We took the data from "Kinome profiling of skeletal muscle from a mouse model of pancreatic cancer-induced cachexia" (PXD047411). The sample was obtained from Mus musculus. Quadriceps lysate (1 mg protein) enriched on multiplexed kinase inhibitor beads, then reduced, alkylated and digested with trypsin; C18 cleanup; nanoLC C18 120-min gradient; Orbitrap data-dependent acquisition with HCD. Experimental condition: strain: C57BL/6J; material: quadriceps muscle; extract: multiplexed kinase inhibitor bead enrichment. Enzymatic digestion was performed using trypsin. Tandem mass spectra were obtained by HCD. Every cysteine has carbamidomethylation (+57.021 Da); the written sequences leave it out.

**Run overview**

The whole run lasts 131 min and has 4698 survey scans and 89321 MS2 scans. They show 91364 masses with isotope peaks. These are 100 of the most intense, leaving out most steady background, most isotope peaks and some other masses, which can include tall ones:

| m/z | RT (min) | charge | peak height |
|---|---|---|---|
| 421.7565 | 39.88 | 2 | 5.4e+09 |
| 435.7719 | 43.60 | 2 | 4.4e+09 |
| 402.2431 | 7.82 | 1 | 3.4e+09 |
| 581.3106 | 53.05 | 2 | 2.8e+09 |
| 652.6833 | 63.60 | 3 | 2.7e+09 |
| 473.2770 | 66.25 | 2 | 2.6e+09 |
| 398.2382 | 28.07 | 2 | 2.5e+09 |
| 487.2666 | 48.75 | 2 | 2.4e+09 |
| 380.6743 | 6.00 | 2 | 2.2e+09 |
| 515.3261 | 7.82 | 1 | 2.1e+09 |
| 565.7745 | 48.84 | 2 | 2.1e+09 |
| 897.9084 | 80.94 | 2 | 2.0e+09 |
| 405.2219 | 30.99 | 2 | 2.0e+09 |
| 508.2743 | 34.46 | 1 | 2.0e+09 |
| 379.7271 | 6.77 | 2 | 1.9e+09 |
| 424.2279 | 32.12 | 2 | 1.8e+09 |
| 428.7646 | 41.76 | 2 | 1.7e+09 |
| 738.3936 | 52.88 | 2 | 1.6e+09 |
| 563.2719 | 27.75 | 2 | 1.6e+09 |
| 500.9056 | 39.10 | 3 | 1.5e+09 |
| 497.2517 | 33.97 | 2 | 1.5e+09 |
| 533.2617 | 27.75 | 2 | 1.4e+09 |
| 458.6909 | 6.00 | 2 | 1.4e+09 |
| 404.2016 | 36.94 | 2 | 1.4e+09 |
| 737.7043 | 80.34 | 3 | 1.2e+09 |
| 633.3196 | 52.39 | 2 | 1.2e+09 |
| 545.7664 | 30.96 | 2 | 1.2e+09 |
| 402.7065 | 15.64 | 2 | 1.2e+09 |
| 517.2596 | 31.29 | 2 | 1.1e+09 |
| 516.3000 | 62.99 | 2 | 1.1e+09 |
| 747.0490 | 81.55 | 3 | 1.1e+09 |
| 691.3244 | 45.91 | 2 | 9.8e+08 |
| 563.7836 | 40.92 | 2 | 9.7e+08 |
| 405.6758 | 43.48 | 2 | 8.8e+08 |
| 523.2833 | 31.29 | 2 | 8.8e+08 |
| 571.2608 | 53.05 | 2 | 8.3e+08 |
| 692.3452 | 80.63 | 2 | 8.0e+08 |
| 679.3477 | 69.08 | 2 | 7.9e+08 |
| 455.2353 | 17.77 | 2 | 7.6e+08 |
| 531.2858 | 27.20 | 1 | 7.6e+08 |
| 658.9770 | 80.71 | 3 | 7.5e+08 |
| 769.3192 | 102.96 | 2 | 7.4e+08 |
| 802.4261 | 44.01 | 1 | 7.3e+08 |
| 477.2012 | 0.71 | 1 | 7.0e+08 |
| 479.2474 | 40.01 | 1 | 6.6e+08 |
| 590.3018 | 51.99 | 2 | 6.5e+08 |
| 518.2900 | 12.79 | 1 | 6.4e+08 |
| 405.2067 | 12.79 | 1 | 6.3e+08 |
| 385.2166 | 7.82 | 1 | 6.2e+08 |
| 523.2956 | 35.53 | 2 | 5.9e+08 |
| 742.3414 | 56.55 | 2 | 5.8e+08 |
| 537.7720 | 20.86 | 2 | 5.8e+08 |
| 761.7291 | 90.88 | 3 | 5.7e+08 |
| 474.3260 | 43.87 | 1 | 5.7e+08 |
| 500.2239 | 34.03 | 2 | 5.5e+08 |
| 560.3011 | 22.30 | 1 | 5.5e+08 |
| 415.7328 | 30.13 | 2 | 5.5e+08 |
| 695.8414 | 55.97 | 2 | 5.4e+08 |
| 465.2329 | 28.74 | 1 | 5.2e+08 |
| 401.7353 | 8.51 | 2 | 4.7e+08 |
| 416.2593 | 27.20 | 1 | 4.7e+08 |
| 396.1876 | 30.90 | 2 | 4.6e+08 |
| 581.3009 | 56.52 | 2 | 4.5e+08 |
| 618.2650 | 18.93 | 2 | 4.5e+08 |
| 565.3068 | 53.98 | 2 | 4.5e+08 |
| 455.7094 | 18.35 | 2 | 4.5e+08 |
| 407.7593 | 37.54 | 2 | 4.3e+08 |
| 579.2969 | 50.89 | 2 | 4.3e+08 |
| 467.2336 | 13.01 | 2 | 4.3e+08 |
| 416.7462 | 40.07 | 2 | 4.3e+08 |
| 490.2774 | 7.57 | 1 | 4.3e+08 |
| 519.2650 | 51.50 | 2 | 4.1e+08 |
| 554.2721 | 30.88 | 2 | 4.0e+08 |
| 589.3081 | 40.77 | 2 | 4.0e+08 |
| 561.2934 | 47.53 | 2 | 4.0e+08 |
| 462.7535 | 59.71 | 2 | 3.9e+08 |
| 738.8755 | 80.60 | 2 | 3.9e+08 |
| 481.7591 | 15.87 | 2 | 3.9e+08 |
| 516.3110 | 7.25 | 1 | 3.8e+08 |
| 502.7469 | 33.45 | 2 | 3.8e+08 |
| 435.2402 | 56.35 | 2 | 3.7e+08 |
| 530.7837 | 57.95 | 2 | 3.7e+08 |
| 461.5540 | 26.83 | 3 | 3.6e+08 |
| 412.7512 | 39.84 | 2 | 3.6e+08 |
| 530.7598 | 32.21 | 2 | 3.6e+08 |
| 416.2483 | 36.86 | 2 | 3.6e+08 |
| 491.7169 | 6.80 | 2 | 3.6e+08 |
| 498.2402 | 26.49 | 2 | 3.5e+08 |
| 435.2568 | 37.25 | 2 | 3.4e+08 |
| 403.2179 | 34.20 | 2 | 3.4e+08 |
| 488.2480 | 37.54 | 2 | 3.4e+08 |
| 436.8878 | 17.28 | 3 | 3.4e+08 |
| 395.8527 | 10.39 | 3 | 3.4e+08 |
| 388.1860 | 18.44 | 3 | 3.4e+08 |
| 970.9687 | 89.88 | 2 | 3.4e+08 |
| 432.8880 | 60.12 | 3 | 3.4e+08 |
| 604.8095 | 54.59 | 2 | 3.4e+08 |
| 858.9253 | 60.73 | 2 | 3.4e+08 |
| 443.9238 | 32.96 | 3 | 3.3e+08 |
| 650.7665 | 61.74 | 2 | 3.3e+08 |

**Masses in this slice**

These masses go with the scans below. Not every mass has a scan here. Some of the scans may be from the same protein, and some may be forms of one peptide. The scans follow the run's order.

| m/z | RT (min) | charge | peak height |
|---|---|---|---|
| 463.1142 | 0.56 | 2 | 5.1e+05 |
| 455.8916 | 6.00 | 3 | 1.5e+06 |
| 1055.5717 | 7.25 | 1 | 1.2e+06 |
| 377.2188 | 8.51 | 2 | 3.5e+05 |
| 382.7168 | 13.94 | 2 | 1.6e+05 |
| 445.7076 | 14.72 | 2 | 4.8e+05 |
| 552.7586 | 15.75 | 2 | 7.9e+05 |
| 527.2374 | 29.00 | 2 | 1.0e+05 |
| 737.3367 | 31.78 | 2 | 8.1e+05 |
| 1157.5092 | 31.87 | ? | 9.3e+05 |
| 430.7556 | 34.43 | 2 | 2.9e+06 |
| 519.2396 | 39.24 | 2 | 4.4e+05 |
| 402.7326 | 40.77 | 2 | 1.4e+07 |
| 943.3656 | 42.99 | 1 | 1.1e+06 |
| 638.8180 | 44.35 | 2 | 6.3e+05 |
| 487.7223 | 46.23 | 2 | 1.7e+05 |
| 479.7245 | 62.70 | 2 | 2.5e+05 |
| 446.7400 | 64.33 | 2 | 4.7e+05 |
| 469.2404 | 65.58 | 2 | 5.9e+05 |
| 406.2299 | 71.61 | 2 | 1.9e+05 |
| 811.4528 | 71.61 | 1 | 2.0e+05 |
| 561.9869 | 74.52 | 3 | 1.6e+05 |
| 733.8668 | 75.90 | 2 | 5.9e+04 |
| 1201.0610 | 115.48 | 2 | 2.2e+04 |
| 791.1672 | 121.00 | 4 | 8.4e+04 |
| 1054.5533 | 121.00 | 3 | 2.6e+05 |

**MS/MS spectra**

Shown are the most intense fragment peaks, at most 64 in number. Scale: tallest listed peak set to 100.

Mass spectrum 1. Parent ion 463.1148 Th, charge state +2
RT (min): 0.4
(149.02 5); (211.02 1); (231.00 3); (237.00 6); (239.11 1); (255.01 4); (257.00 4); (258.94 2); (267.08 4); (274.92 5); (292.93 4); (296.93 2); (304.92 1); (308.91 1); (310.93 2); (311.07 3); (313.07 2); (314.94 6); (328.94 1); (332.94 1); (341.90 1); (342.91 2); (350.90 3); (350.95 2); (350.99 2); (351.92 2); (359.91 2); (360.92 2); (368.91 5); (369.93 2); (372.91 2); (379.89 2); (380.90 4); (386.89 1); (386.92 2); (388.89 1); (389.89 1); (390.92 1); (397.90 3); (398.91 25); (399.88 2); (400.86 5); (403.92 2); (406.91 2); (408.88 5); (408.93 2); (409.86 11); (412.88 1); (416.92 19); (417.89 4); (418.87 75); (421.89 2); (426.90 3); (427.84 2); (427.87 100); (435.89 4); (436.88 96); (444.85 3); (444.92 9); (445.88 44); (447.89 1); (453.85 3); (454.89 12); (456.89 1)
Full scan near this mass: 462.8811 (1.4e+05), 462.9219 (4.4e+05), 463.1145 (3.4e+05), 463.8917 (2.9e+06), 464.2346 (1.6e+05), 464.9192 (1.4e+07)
Interpreted peaks: none
Peptide: no reliable match

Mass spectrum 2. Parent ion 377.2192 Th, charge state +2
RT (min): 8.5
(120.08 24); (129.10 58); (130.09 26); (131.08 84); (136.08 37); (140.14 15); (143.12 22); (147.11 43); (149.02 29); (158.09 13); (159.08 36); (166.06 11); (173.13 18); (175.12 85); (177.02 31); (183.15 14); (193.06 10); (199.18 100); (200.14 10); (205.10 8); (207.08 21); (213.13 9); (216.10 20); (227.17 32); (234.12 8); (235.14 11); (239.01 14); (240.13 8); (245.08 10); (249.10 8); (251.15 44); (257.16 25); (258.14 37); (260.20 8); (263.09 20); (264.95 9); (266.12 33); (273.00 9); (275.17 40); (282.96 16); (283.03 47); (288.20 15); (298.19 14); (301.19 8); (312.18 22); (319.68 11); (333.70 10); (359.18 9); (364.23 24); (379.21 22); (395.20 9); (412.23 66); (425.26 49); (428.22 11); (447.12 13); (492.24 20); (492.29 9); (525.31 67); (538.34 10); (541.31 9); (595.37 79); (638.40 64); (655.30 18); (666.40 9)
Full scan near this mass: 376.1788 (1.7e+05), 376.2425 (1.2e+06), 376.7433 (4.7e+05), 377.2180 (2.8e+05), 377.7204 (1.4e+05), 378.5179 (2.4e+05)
Interpreted peaks:
- 175.12: y1 +R
- 312.18: y2 +H
- 425.26: y3 +I
- 538.34: y4 +I
- 595.37: y5 +G
- 298.19: y5++
- 666.40: y6 +A
- 333.70: y6++
- 159.08: b2 +SA
- 216.10: b3 +G
- 158.09: y1-NH3
- 131.08: a2
- 364.23: int(IIH)
Peptide: SAGIIHR (secure)
Source protein: Mitogen-activated protein kinase 9 (Mapk9, Q9WTU6) (or a close relative)

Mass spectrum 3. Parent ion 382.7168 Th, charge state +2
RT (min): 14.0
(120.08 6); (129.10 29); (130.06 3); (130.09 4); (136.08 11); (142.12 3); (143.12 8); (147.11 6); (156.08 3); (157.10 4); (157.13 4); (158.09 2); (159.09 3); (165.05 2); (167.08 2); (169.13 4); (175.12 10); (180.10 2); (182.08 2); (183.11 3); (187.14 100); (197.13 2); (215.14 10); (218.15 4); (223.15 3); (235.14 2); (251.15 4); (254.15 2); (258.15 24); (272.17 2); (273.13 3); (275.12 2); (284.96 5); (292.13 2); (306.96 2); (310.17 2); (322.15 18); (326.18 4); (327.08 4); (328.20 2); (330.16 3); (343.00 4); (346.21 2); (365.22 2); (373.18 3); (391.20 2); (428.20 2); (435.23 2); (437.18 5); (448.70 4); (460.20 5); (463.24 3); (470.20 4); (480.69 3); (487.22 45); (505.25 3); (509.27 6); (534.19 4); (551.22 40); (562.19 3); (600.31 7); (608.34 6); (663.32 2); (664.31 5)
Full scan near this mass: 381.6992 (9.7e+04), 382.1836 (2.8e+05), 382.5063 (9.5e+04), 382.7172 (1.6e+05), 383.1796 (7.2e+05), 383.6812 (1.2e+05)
Interpreted peaks:
- 147.11: y1 +K
- 218.15: y2 +A
- 346.21: y3 +Q
- 509.27: y4 +Y
- 608.34: y5 +V
- 157.10: b2 +GV
- 130.09: y1-NH3
- 328.20: y3-H2O
- 600.31: b6-H2O
- 129.10: a2
- 136.08: immonium Y
Peptide: GVVYQAK (favoured)
Source protein: Glycogen synthase kinase-3 beta (Gsk3b, Q9WV60), if the peptide is right

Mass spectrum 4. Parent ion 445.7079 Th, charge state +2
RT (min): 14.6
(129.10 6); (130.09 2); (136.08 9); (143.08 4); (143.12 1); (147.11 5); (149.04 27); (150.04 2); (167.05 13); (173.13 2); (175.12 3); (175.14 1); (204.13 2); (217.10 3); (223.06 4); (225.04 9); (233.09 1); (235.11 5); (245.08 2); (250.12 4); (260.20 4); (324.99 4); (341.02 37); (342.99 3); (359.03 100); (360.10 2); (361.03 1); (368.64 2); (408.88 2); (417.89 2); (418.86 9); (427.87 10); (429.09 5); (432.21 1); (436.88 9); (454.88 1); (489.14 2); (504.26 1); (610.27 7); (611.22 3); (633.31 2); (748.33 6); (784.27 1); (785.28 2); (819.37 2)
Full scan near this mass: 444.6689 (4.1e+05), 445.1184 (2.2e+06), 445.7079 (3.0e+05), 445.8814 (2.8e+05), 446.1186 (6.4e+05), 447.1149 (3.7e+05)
Interpreted peaks:
- 147.11: y1 +K
- 260.20: y2 +L
- 504.26: y4 +DE
- 633.31: y5 +E
- 748.33: y6 +D
- 819.37: y7 +A
- 143.08: b2 +AA
- 129.10: y1-H2O
- 130.09: y1-NH3
Peptide: AADEDELK (probable)
Source protein: Collagen alpha-3(VI) chain (Col6a3, E9PWQ3)

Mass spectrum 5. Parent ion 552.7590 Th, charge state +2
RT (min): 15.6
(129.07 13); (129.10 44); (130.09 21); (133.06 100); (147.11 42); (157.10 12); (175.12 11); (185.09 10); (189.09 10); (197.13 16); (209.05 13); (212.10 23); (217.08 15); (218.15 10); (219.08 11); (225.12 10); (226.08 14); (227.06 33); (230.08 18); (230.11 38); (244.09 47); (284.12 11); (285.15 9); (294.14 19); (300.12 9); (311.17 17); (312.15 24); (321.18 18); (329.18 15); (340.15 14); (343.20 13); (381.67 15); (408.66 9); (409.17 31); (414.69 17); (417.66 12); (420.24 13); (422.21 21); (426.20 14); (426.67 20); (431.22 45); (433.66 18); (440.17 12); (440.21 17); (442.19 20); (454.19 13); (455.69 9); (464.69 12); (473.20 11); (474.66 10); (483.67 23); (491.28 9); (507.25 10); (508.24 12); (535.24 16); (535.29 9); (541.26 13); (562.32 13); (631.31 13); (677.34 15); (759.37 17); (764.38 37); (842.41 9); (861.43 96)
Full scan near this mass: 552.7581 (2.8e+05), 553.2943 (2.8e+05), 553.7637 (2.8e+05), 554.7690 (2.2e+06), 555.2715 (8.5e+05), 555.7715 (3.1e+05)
Interpreted peaks:
- 147.11: y1 +K
- 321.18: y3 +SS
- 420.24: y4 +V
- 491.28: y5 +A
- 562.32: y6 +A
- 677.34: y7 +D
- 764.38: y8 +S
- 861.43: y9 +P
- 431.22: y9++
- 244.09: b2 +DQ
- 129.10: y1-H2O
- 130.09: y1-NH3
- 422.21: y9-H2O++
- 226.08: b2-H2O
- 227.06: b2-NH3
- 300.12: int(PSD)
- 329.18: int(AAVS)
- 442.19: int(PSDAA)
- 541.26: int(PSDAAV)
Peptide: DQPSDAAVSSK (secure)
Source protein: Mitogen-activated protein kinase 9 (Mapk9, Q9WTU6)

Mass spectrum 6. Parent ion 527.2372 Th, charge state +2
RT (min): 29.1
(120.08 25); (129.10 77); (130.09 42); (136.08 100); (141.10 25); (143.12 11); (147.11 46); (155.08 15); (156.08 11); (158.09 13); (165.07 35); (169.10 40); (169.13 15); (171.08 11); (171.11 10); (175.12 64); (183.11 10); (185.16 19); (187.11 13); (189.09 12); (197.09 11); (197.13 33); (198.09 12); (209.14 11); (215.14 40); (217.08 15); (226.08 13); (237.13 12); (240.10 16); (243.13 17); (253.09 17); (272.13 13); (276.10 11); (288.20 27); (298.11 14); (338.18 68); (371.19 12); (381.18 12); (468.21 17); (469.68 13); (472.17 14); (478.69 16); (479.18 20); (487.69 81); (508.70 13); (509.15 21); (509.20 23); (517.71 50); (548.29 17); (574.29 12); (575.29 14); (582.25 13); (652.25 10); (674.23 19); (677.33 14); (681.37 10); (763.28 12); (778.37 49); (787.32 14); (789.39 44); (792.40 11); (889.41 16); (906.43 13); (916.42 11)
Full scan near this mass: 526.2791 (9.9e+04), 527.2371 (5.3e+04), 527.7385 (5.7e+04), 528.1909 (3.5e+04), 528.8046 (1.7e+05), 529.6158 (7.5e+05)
Interpreted peaks:
- 175.12: y1 +R
- 288.20: y2 +L
- 548.29: y4 +ME
- 677.33: y5 +E
- 778.37: y6 +T
- 906.43: y7 +Q
- 276.10: b2 +M[Oxidation]Q
- 158.09: y1-NH3
- 381.18: y6-NH3++
- 889.41: y7-NH3
Peptide: M[Oxidation]QTEMELR (secure)
Source protein: Histone-lysine N-methyltransferase Smyd1 (Smyd1, P97443)

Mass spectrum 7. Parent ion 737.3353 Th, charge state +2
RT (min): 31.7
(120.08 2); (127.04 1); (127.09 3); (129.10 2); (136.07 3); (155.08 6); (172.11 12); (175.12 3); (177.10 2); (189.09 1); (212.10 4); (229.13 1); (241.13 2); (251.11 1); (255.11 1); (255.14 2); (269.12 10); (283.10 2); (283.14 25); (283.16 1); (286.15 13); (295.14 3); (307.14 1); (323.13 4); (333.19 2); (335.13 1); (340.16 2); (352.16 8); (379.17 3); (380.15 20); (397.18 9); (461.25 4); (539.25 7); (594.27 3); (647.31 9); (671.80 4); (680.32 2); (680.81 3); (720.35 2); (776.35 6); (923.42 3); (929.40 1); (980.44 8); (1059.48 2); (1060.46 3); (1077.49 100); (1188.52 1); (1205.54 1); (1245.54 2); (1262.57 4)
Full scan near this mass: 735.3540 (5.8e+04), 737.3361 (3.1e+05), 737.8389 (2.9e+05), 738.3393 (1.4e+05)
Interpreted peaks:
- 175.12: y1 +R
- 333.19: y3 +GT
- 461.25: y4 +Q
- 647.31: y6 +GE
- 776.35: y7 +E
- 923.42: y8 +F
- 980.44: y9 +G
- 1077.49: y10 +P
- 539.25: y10++
- 1205.54: y11 +Q
- 1262.57: y12 +G
- 680.32: y13++ +P
- 212.10: b3 +GGP
- 269.12: b4 +G
- 397.18: b5 +Q
- 1059.48: y10-H2O
- 1060.46: y10-NH3
- 1188.52: y11-NH3
- 594.27: y11-H2O++
- 1245.54: y12-NH3
- 671.80: y13-NH3++
- 251.11: b4-H2O
- 379.17: b5-H2O
- 380.15: b5-NH3
- 241.13: a4
- 127.09: int(GP-CO)
- 155.08: int(GP)
- 283.14: int(PGQ)
- 340.16: int(GPGQ)
- 120.08: immonium F
Peptide: GGPGQPGFEGEQGTR (secure)
Source protein: Collagen alpha-3(VI) chain (Col6a3, E9PWQ3)

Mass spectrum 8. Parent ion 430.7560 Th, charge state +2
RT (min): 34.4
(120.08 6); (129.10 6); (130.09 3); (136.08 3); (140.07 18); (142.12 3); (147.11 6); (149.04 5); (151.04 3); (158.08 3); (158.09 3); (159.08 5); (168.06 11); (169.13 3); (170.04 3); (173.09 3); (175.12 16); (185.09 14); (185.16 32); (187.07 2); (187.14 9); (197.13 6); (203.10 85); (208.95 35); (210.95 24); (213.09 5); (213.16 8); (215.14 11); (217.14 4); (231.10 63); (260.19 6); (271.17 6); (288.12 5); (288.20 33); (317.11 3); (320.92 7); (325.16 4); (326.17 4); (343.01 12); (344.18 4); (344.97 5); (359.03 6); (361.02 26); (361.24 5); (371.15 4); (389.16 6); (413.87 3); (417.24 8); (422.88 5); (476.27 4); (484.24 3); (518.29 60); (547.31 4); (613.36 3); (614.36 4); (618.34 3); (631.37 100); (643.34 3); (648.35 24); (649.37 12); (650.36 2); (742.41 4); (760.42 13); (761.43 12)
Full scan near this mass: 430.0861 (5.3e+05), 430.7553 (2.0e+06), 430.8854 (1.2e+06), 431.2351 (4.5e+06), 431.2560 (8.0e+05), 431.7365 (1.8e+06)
Interpreted peaks:
- 147.11: y1 +K
- 260.19: y2 +L
- 361.24: y3 +T
- 476.27: y4 +D
- 547.31: y5 +A
- 648.35: y6 +T
- 761.43: y7 +L
- 213.16: b2 +VL
- 129.10: y1-H2O
- 130.09: y1-NH3
- 185.16: a2
Peptide: VLTADTLK (probable)
Source protein: Collagen alpha-3(VI) chain (Col6a3, E9PWQ3)

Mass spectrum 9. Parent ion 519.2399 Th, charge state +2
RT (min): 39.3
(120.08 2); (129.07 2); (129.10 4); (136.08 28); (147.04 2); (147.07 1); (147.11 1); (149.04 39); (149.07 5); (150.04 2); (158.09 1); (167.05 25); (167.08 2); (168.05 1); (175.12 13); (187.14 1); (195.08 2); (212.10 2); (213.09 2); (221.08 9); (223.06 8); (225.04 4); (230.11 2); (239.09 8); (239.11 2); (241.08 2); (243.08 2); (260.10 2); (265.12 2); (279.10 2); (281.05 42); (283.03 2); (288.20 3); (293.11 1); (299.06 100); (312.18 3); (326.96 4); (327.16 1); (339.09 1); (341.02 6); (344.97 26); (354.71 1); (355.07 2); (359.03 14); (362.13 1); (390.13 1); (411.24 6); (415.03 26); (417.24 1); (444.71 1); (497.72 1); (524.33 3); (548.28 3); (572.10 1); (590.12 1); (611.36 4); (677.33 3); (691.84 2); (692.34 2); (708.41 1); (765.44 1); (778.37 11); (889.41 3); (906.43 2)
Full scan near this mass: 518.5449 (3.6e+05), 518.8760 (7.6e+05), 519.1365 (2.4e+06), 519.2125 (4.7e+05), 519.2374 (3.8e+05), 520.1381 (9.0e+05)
Against scan 6, this peptide measures about 15.99 Da lighter. Recurring here: that scan's y1, y2, y4, y5, y6 and y7. Shifted by that mass: scan 6's b2 to 260.10.
Interpreted peaks:
- 175.12: y1 +R
- 288.20: y2 +L
- 417.24: y3 +E
- 548.28: y4 +M
- 677.33: y5 +E
- 778.37: y6 +T
- 906.43: y7 +Q
- 260.10: b2 +MQ
- 158.09: y1-NH3
- 889.41: y7-NH3
- 444.71: y7-H2O++
- 243.08: b2-NH3
Peptide: MQTEMELR (probable)
Source protein: Histone-lysine N-methyltransferase Smyd1 (Smyd1, P97443)

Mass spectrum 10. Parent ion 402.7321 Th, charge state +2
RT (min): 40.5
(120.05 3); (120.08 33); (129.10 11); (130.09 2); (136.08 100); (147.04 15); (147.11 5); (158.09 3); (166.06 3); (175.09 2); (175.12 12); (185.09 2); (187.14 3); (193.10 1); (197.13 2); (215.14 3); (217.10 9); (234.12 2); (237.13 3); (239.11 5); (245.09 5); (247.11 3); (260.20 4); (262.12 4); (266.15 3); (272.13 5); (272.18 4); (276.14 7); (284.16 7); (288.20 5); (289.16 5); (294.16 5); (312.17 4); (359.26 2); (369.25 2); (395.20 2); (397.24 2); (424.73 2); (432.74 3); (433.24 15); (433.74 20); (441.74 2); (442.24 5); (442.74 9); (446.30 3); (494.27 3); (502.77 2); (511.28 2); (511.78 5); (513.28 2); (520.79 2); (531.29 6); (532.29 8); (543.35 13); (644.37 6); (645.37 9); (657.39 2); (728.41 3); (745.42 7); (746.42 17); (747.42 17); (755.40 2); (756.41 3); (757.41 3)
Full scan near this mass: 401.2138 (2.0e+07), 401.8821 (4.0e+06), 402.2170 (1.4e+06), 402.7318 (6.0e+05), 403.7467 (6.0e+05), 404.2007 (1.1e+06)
Interpreted peaks:
- 147.11: y1 +K
- 260.20: y2 +L
- 359.26: y3 +V
- 446.30: y4 +S
- 543.35: y5 +P
- 272.18: y5++
- 657.39: y6 +N
- 262.12: b2 +FN
- 129.10: y1-H2O
- 130.09: y1-NH3
- 215.14: y4-NH3++
- 245.09: b2-NH3
- 234.12: a2
- 120.08: immonium F
Peptide: FNPSVLK (secure)
Source protein: Isoform 2 of LIM domain-binding protein 3 (Ldb3, Q9JKS4-2) (or a close relative)

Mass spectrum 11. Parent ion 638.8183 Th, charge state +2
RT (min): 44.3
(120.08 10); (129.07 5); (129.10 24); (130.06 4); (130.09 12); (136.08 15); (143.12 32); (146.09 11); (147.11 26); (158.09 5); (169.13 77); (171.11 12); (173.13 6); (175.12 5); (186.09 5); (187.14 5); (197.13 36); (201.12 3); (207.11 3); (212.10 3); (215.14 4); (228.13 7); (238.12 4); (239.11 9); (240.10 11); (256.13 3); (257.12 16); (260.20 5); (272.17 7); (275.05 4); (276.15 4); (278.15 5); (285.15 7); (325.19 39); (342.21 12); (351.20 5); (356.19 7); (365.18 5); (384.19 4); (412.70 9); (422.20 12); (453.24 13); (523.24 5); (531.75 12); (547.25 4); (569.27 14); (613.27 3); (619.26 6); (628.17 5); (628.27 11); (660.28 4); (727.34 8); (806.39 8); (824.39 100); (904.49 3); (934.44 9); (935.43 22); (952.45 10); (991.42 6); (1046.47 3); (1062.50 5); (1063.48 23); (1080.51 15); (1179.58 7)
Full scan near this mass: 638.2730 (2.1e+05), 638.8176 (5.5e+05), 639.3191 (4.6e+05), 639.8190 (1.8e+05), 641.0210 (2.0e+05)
Interpreted peaks:
- 147.11: y1 +K
- 278.15: y2 +M
- 365.18: y3 +S
- 422.20: y4 +G
- 569.27: y5 +F
- 727.34: y7 +SA
- 824.39: y8 +P
- 412.70: y8++
- 952.45: y9 +Q
- 1080.51: y10 +Q
- 1179.58: y11 +V
- 197.13: b2 +PV
- 325.19: b3 +Q
- 453.24: b4 +Q
- 129.10: y1-H2O
- 130.09: y1-NH3
- 934.44: y9-H2O
- 935.43: y9-NH3
- 1062.50: y10-H2O
- 1063.48: y10-NH3
- 531.75: y10-H2O++
- 169.13: a2
- 228.13: int(VQ)
- 238.12: int(PSA-H2O)
- 256.13: int(PSA)
- 257.12: int(QQ)
- 356.19: int(VQQ)
- 384.19: int(QPSA)
- 547.25: int(PSAFGS)
- 120.08: immonium F
Peptide: PVQQPSAFGSMK (secure)
Source protein: Glycogen synthase kinase-3 beta (Gsk3b, Q9WV60)

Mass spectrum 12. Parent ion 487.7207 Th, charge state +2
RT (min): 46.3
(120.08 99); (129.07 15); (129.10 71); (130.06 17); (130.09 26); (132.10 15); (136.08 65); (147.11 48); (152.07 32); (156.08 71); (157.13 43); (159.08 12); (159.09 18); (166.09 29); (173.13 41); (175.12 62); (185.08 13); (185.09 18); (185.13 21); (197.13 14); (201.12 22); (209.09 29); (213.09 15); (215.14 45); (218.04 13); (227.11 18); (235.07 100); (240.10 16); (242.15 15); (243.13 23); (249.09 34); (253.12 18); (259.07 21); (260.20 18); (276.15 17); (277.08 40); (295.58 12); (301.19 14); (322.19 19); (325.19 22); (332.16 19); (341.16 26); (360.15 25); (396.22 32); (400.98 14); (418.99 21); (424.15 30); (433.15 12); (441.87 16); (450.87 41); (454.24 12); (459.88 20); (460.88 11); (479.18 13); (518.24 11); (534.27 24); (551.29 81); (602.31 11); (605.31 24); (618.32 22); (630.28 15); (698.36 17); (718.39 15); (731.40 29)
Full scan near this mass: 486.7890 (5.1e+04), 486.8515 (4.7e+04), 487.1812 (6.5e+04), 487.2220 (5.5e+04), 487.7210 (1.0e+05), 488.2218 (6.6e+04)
Interpreted peaks:
- 156.08: y1 +H
- 227.11: y2 +A
- 341.16: y3 +N
- 454.24: y4 +L
- 551.29: y5 +P
- 276.15: y5++
- 698.36: y6 +F
- 277.08: b2 +M[Oxidation]E
- 424.15: b3 +F
- 534.27: y5-NH3
- 213.09: b2-CH4SO
- 259.07: b2-H2O
- 360.15: b3-CH4SO
- 249.09: a2
- 325.19: int(PLN)
- 396.22: int(PLNA)
- 120.08: immonium F
Peptide: M[Oxidation]EFPLNAH (secure)
Source protein: Collagen alpha-3(VI) chain (Col6a3, E9PWQ3)

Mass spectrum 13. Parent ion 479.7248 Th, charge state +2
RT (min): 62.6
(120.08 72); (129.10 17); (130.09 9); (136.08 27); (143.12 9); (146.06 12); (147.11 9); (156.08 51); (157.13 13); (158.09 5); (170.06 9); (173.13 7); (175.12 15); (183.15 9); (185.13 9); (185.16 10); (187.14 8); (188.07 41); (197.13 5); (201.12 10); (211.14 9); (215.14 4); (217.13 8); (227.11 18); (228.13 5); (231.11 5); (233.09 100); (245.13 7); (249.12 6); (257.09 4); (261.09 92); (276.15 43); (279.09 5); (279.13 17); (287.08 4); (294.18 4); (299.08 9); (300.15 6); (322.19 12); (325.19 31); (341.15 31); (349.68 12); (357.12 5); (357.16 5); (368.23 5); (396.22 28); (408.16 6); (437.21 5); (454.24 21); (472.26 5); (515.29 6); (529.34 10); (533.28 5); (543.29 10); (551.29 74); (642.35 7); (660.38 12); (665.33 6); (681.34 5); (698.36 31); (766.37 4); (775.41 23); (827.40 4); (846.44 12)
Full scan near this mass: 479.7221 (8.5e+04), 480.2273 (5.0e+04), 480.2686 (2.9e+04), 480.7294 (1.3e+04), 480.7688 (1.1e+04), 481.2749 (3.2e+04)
Relative to scan 12, the neutral mass is about 15.99 Da lighter. Recurring here: scan 12's y1, y2, y3, y4, y5, y5++ and y6. Shifted by that mass: scan 12's b2 to 261.09, b3 to 408.16.
Interpreted peaks:
- 156.08: y1 +H
- 227.11: y2 +A
- 341.15: y3 +N
- 454.24: y4 +L
- 551.29: y5 +P
- 276.15: y5++
- 698.36: y6 +F
- 349.68: y6++
- 827.40: y7 +E
- 261.09: b2 +ME
- 408.16: b3 +F
- 437.21: y4-NH3
- 681.34: y6-NH3
- 233.09: a2
- 183.15: int(PL-CO)
- 211.14: int(PL)
- 217.13: int(FP-CO)
- 228.13: int(LN)
- 245.13: int(FP)
- 325.19: int(PLN)
- 396.22: int(PLNA)
- 472.26: int(FPLN)
- 120.08: immonium F
Peptide: MEFPLNAH (secure)
Source protein: Collagen alpha-3(VI) chain (Col6a3, E9PWQ3)

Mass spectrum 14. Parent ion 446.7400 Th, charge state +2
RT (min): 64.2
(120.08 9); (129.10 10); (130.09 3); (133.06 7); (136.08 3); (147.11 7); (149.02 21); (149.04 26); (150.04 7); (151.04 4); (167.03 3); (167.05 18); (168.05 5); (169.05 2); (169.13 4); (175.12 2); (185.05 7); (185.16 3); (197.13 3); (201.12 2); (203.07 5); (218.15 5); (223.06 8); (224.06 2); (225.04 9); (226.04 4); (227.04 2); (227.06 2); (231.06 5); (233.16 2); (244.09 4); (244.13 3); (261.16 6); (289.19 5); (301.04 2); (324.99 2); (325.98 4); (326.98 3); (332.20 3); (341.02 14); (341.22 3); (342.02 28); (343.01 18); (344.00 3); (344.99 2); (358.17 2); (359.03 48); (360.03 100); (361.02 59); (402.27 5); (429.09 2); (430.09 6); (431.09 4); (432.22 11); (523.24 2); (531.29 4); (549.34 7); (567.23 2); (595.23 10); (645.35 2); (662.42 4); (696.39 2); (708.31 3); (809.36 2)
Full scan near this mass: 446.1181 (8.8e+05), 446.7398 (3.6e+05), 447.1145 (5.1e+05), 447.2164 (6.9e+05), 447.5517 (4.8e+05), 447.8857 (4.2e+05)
Interpreted peaks:
- 147.11: y1 +K
- 218.15: y2 +A
- 289.19: y3 +A
- 402.27: y4 +L
- 549.34: y5 +F
- 662.42: y6 +L
- 231.06: b2 +DD
- 129.10: y1-H2O
- 130.09: y1-NH3
- 201.12: y2-NH3
- 203.07: a2
- 120.08: immonium F
Peptide: DDLFLAAK (probable)
Source protein: Histone-lysine N-methyltransferase Smyd1 (Smyd1, P97443)

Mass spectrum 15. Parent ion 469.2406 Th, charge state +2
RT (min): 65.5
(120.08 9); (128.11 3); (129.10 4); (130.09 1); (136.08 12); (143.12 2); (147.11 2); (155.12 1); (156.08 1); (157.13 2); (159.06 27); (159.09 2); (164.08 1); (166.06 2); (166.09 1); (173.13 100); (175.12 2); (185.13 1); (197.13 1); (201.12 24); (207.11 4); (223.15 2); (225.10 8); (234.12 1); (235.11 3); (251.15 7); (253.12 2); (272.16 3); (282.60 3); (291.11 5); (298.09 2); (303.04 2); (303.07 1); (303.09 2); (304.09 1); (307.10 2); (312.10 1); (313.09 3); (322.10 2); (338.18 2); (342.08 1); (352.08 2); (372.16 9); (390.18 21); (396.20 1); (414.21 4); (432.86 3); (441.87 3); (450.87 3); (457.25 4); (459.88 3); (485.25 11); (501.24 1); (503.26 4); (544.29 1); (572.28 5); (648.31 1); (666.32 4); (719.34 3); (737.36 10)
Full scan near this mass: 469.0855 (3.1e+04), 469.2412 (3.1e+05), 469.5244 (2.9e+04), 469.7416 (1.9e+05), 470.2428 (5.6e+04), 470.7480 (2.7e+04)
Interpreted peaks:
- 166.09: y1 +F
- 253.12: y2 +S
- 390.18: y3 +H
- 503.26: y4 +I
- 666.32: y5 +Y
- 737.36: y6 +A
- 201.12: b2 +SL
- 272.16: b3 +A
- 235.11: y2-H2O
- 372.16: y3-H2O
- 485.25: y4-H2O
- 648.31: y5-H2O
- 719.34: y6-H2O
- 173.13: a2
- 157.13: int(LA-CO)
- 185.13: int(LA)
- 223.15: int(IH-CO)
- 225.10: int(HS)
- 251.15: int(IH)
- 338.18: int(IHS)
- 414.21: int(YIH)
- 501.24: int(YIHS)
- 120.08: immonium F
- 136.08: immonium Y
Peptide: SLAYIHSF (secure)
Source protein: Glycogen synthase kinase-3 beta (Gsk3b, Q9WV60)

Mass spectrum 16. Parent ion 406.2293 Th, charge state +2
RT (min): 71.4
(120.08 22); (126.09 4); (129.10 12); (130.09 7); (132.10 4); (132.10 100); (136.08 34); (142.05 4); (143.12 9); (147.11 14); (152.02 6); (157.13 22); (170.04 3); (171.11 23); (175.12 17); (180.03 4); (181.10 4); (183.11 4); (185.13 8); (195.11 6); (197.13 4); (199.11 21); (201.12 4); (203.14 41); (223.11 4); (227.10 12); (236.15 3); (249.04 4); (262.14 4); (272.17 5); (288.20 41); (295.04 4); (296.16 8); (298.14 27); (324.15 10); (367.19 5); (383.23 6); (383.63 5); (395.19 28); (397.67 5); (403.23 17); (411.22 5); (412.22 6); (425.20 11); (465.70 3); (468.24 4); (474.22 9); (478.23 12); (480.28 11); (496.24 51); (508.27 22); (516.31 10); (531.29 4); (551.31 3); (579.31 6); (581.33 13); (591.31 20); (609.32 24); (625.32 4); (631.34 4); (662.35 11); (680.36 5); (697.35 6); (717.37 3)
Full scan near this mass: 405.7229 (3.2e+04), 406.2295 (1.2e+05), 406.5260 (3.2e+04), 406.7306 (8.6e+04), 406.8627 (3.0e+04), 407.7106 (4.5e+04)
Interpreted peaks:
- 132.10: y1 +L
- 203.14: y2 +A
- 199.11: b2 +TP
- 296.16: b3 +P
- 425.20: b4 +E
- 496.24: b5 +A
- 609.32: b6 +I
- 680.36: b7 +A
- 185.13: y2-H2O
- 181.10: b2-H2O
- 478.23: b5-H2O
- 591.31: b6-H2O
- 662.35: b7-H2O
- 171.11: a2
- 468.24: a5
- 581.33: a6
- 195.11: int(PP)
- 227.10: int(PE)
- 298.14: int(PEA)
- 324.15: int(PPE)
- 395.19: int(PPEA)
- 411.22: int(PEAI)
- 508.27: int(PPEAI)
- 579.31: int(PPEAIA)
Peptide: TPPEAIAL (secure)
Source protein: Glycogen synthase kinase-3 beta (Gsk3b, Q9WV60) (or a close relative)

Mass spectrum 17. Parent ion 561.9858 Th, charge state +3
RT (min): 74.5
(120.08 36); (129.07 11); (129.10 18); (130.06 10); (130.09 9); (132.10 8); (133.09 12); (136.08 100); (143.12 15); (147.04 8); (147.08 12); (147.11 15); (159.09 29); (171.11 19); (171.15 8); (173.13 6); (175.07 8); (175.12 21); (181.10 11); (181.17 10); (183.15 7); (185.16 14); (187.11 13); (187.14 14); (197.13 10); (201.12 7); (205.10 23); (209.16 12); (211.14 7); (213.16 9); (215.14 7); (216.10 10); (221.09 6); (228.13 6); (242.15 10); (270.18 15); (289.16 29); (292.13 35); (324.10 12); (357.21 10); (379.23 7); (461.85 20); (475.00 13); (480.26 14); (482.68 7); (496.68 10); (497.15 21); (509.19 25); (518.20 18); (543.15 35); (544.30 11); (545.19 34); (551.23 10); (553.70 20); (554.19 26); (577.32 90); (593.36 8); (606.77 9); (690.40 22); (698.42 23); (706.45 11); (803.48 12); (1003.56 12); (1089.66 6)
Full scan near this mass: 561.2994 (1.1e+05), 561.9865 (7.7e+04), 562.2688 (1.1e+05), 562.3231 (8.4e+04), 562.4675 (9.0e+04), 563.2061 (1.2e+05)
Interpreted peaks:
- 175.12: y1 +R
- 480.26: y4 +PHA
- 577.32: y5 +P
- 289.16: y5++
- 690.40: y6 +I
- 803.48: y7 +L
- 698.42: y13++
- 175.07: b2 +SS
- 147.08: a2
- 379.23: int(PPLA)
- 593.36: int(PPLATI)
Peptide: SSNPPLATILIPPHAR (probable)
Source protein: Glycogen synthase kinase-3 beta (Gsk3b, Q9WV60)

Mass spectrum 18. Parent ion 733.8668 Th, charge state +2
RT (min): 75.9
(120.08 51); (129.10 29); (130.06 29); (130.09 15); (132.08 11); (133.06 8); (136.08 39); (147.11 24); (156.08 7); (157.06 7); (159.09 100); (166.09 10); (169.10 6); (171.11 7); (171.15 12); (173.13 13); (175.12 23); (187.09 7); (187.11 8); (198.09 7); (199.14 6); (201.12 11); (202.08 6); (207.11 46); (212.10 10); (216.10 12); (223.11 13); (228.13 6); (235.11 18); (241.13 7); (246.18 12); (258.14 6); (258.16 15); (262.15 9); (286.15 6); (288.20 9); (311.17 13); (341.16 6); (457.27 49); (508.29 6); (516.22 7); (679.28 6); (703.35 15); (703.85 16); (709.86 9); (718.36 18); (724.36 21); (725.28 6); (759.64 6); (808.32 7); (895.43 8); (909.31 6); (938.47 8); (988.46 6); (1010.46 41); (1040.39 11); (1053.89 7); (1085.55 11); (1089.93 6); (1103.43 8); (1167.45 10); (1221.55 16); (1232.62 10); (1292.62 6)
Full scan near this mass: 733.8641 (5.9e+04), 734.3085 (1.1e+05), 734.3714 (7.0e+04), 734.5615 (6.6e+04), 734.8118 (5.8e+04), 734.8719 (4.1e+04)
Interpreted peaks:
- 147.11: y1 +K
- 246.18: y2 +V
- 457.27: y4 +PN
- 1085.55: y9
- 1232.62: y10 +F
- 235.11: b2 +SF
- 895.43: b7
- 1010.46: b8 +D
- 1221.55: b10 +PN
- 129.10: y1-H2O
- 130.09: y1-NH3
- 207.11: a2
- 311.17: int(PNV)
- 120.08: immonium F
Peptide: SFFDELRDPNVK (secure)
Source protein: Glycogen synthase kinase-3 beta (Gsk3b, Q9WV60)

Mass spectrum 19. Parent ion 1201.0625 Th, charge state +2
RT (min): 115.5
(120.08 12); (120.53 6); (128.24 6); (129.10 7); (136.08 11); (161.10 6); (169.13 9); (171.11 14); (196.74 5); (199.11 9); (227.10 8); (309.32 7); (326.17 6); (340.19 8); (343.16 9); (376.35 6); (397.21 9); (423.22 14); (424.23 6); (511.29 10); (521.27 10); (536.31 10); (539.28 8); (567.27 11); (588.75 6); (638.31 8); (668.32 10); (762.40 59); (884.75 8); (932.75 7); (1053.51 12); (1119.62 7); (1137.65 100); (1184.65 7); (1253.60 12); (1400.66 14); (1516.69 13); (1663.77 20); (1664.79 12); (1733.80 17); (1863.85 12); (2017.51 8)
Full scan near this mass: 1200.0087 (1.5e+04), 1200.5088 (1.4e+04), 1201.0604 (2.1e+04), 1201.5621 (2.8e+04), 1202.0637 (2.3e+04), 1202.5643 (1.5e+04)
Interpreted peaks:
- 423.22: y3 +FEK
- 536.31: y4 +L
- 762.40: y6 +PE
- 1053.51: y8 +YQ
- 1253.60: y10 +AE
- 1400.66: y11 +F
- 1733.80: y14 +AFD
- 199.11: b2 +TP
- 343.16: b4 +SG
- 539.28: b6 +PV
- 668.32: b7 +E
- 129.10: y1-H2O
- 521.27: b6-H2O
- 171.11: a2
- 511.29: a6
- 227.10: int(PE)
- 326.17: int(PVE)
- 340.19: int(PEL)
- 397.21: int(PVEA)
- 567.27: int(PSGPVE)
- 120.08: immonium F
- 136.08: immonium Y
Peptide: TPSGPVEAFDFAEYQPELFEK (secure)
Source protein: Collagen alpha-3(VI) chain (Col6a3, E9PWQ3)

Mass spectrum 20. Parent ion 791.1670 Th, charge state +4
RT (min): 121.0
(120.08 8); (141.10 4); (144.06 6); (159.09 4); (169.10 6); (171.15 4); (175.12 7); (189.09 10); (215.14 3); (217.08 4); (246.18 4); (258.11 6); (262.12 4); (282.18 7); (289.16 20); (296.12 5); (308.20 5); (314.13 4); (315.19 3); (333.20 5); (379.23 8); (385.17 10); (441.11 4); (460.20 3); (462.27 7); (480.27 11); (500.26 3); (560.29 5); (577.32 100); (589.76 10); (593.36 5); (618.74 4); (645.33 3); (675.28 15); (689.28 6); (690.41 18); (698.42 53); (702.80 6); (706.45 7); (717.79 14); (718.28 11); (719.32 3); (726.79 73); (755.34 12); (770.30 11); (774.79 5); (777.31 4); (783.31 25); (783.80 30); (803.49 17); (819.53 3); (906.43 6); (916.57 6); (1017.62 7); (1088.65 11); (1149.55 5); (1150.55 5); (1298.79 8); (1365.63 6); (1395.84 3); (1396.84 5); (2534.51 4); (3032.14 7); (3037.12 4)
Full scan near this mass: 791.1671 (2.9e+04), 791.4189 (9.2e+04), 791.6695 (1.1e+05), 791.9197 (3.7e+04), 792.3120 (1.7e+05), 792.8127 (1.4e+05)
Compared with scan 17, the neutral mass is about 1477.70 Da heavier. Recurring here: scan 17's y1, y4, y5, y5++, y6, y7 and y13++.
Interpreted peaks:
- 175.12: y1 +R
- 480.27: y4 +PHA
- 577.32: y5 +P
- 289.16: y5++
- 690.41: y6 +I
- 803.49: y7 +L
- 916.57: y8 +I
- 1017.62: y9 +T
- 1088.65: y10 +A
- 1298.79: y12 +PL
- 1395.84: y13 +P
- 698.42: y13++
- 217.08: b2 +DT
- 314.13: b3 +P
- 385.17: b4 +A
- 645.33: b6 +LF
- 906.43: b8 +NF
- 1365.63: b12
- 560.29: y5-NH3
- 296.12: b3-H2O
- 189.09: a2
- 141.10: int(PA-CO)
- 169.10: int(PA)
- 215.14: int(TI)
- 258.11: int(QE)
- 262.12: int(FN)
- 282.18: int(PAL)
- 308.20: int(PPL)
- 379.23: int(PPLA)
- 460.20: int(TTQE)
- 593.36: int(PPLATI)
- 120.08: immonium F
- 1396.84: y13 13C
Peptide: DTPALFNFTTQELSSNPPLATILIPPHAR (secure)
Source protein: Glycogen synthase kinase-3 beta (Gsk3b, Q9WV60)

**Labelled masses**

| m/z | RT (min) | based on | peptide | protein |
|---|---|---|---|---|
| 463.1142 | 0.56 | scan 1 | unknown | - |
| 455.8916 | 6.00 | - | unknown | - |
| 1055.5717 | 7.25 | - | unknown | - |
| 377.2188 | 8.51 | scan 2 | SAGIIHR | Mapk9 (or a close relative) |
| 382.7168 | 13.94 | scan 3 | GVVYQAK (uncertain) | Gsk3b, if the peptide is right |
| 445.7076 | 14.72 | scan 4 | AADEDELK | Col6a3 |
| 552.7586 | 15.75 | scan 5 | DQPSDAAVSSK | Mapk9 |
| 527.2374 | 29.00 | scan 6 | M[Oxidation]QTEMELR | Smyd1 |
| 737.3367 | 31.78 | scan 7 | GGPGQPGFEGEQGTR | Col6a3 |
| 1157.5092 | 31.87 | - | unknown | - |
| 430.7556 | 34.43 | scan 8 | VLTADTLK | Col6a3 |
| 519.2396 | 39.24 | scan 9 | MQTEMELR | Smyd1 |
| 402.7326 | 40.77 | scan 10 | FNPSVLK | Ldb3 (or a close relative) |
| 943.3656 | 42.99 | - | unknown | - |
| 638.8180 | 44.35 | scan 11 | PVQQPSAFGSMK | Gsk3b |
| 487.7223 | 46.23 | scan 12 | M[Oxidation]EFPLNAH | Col6a3 |
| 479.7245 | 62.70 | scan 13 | MEFPLNAH | Col6a3 |
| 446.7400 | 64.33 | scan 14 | DDLFLAAK | Smyd1 |
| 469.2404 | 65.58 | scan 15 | SLAYIHSF | Gsk3b |
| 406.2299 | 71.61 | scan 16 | TPPEAIAL | Gsk3b (or a close relative) |
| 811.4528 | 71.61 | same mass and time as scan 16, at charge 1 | TPPEAIAL | Gsk3b (or a close relative) |
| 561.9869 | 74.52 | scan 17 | SSNPPLATILIPPHAR | Gsk3b |
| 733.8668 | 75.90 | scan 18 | SFFDELRDPNVK | Gsk3b |
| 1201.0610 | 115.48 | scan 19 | TPSGPVEAFDFAEYQPELFEK | Col6a3 |
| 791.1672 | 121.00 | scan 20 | DTPALFNFTTQELSSNPPLATILIPPHAR | Gsk3b |
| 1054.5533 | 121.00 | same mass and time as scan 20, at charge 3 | DTPALFNFTTQELSSNPPLATILIPPHAR | Gsk3b |

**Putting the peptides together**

- Scans 2 and 5: 2 peptides of Mitogen-activated protein kinase 9 (Mapk9, Q9WTU6). These scans cover residues 144-150 and 373-383 of its 423 residues. 1 of the peptides could also come from a close relative.
- Scans 4, 7, 8, 12, 13 and 19: 5 peptides of Collagen alpha-3(VI) chain (Col6a3, E9PWQ3). These scans cover residues 585-592, 1279-1286, 1890-1910, 1921-1928 and 2210-2224 of its 3284 residues.
- Scans 6, 9 and 14: 2 peptides of Histone-lysine N-methyltransferase Smyd1 (Smyd1, P97443). These scans cover residues 285-292 and 442-449 of its 490 residues.
- Scans 11, 15, 16, 17, 18 and 20: 6 peptides of Glycogen synthase kinase-3 beta (Gsk3b, Q9WV60). These scans cover residues 16-27, 168-175, 309-316, 338-349 and 355-383 of its 420 residues. 1 of the peptides could also come from a close relative. Scan 3 may belong here too.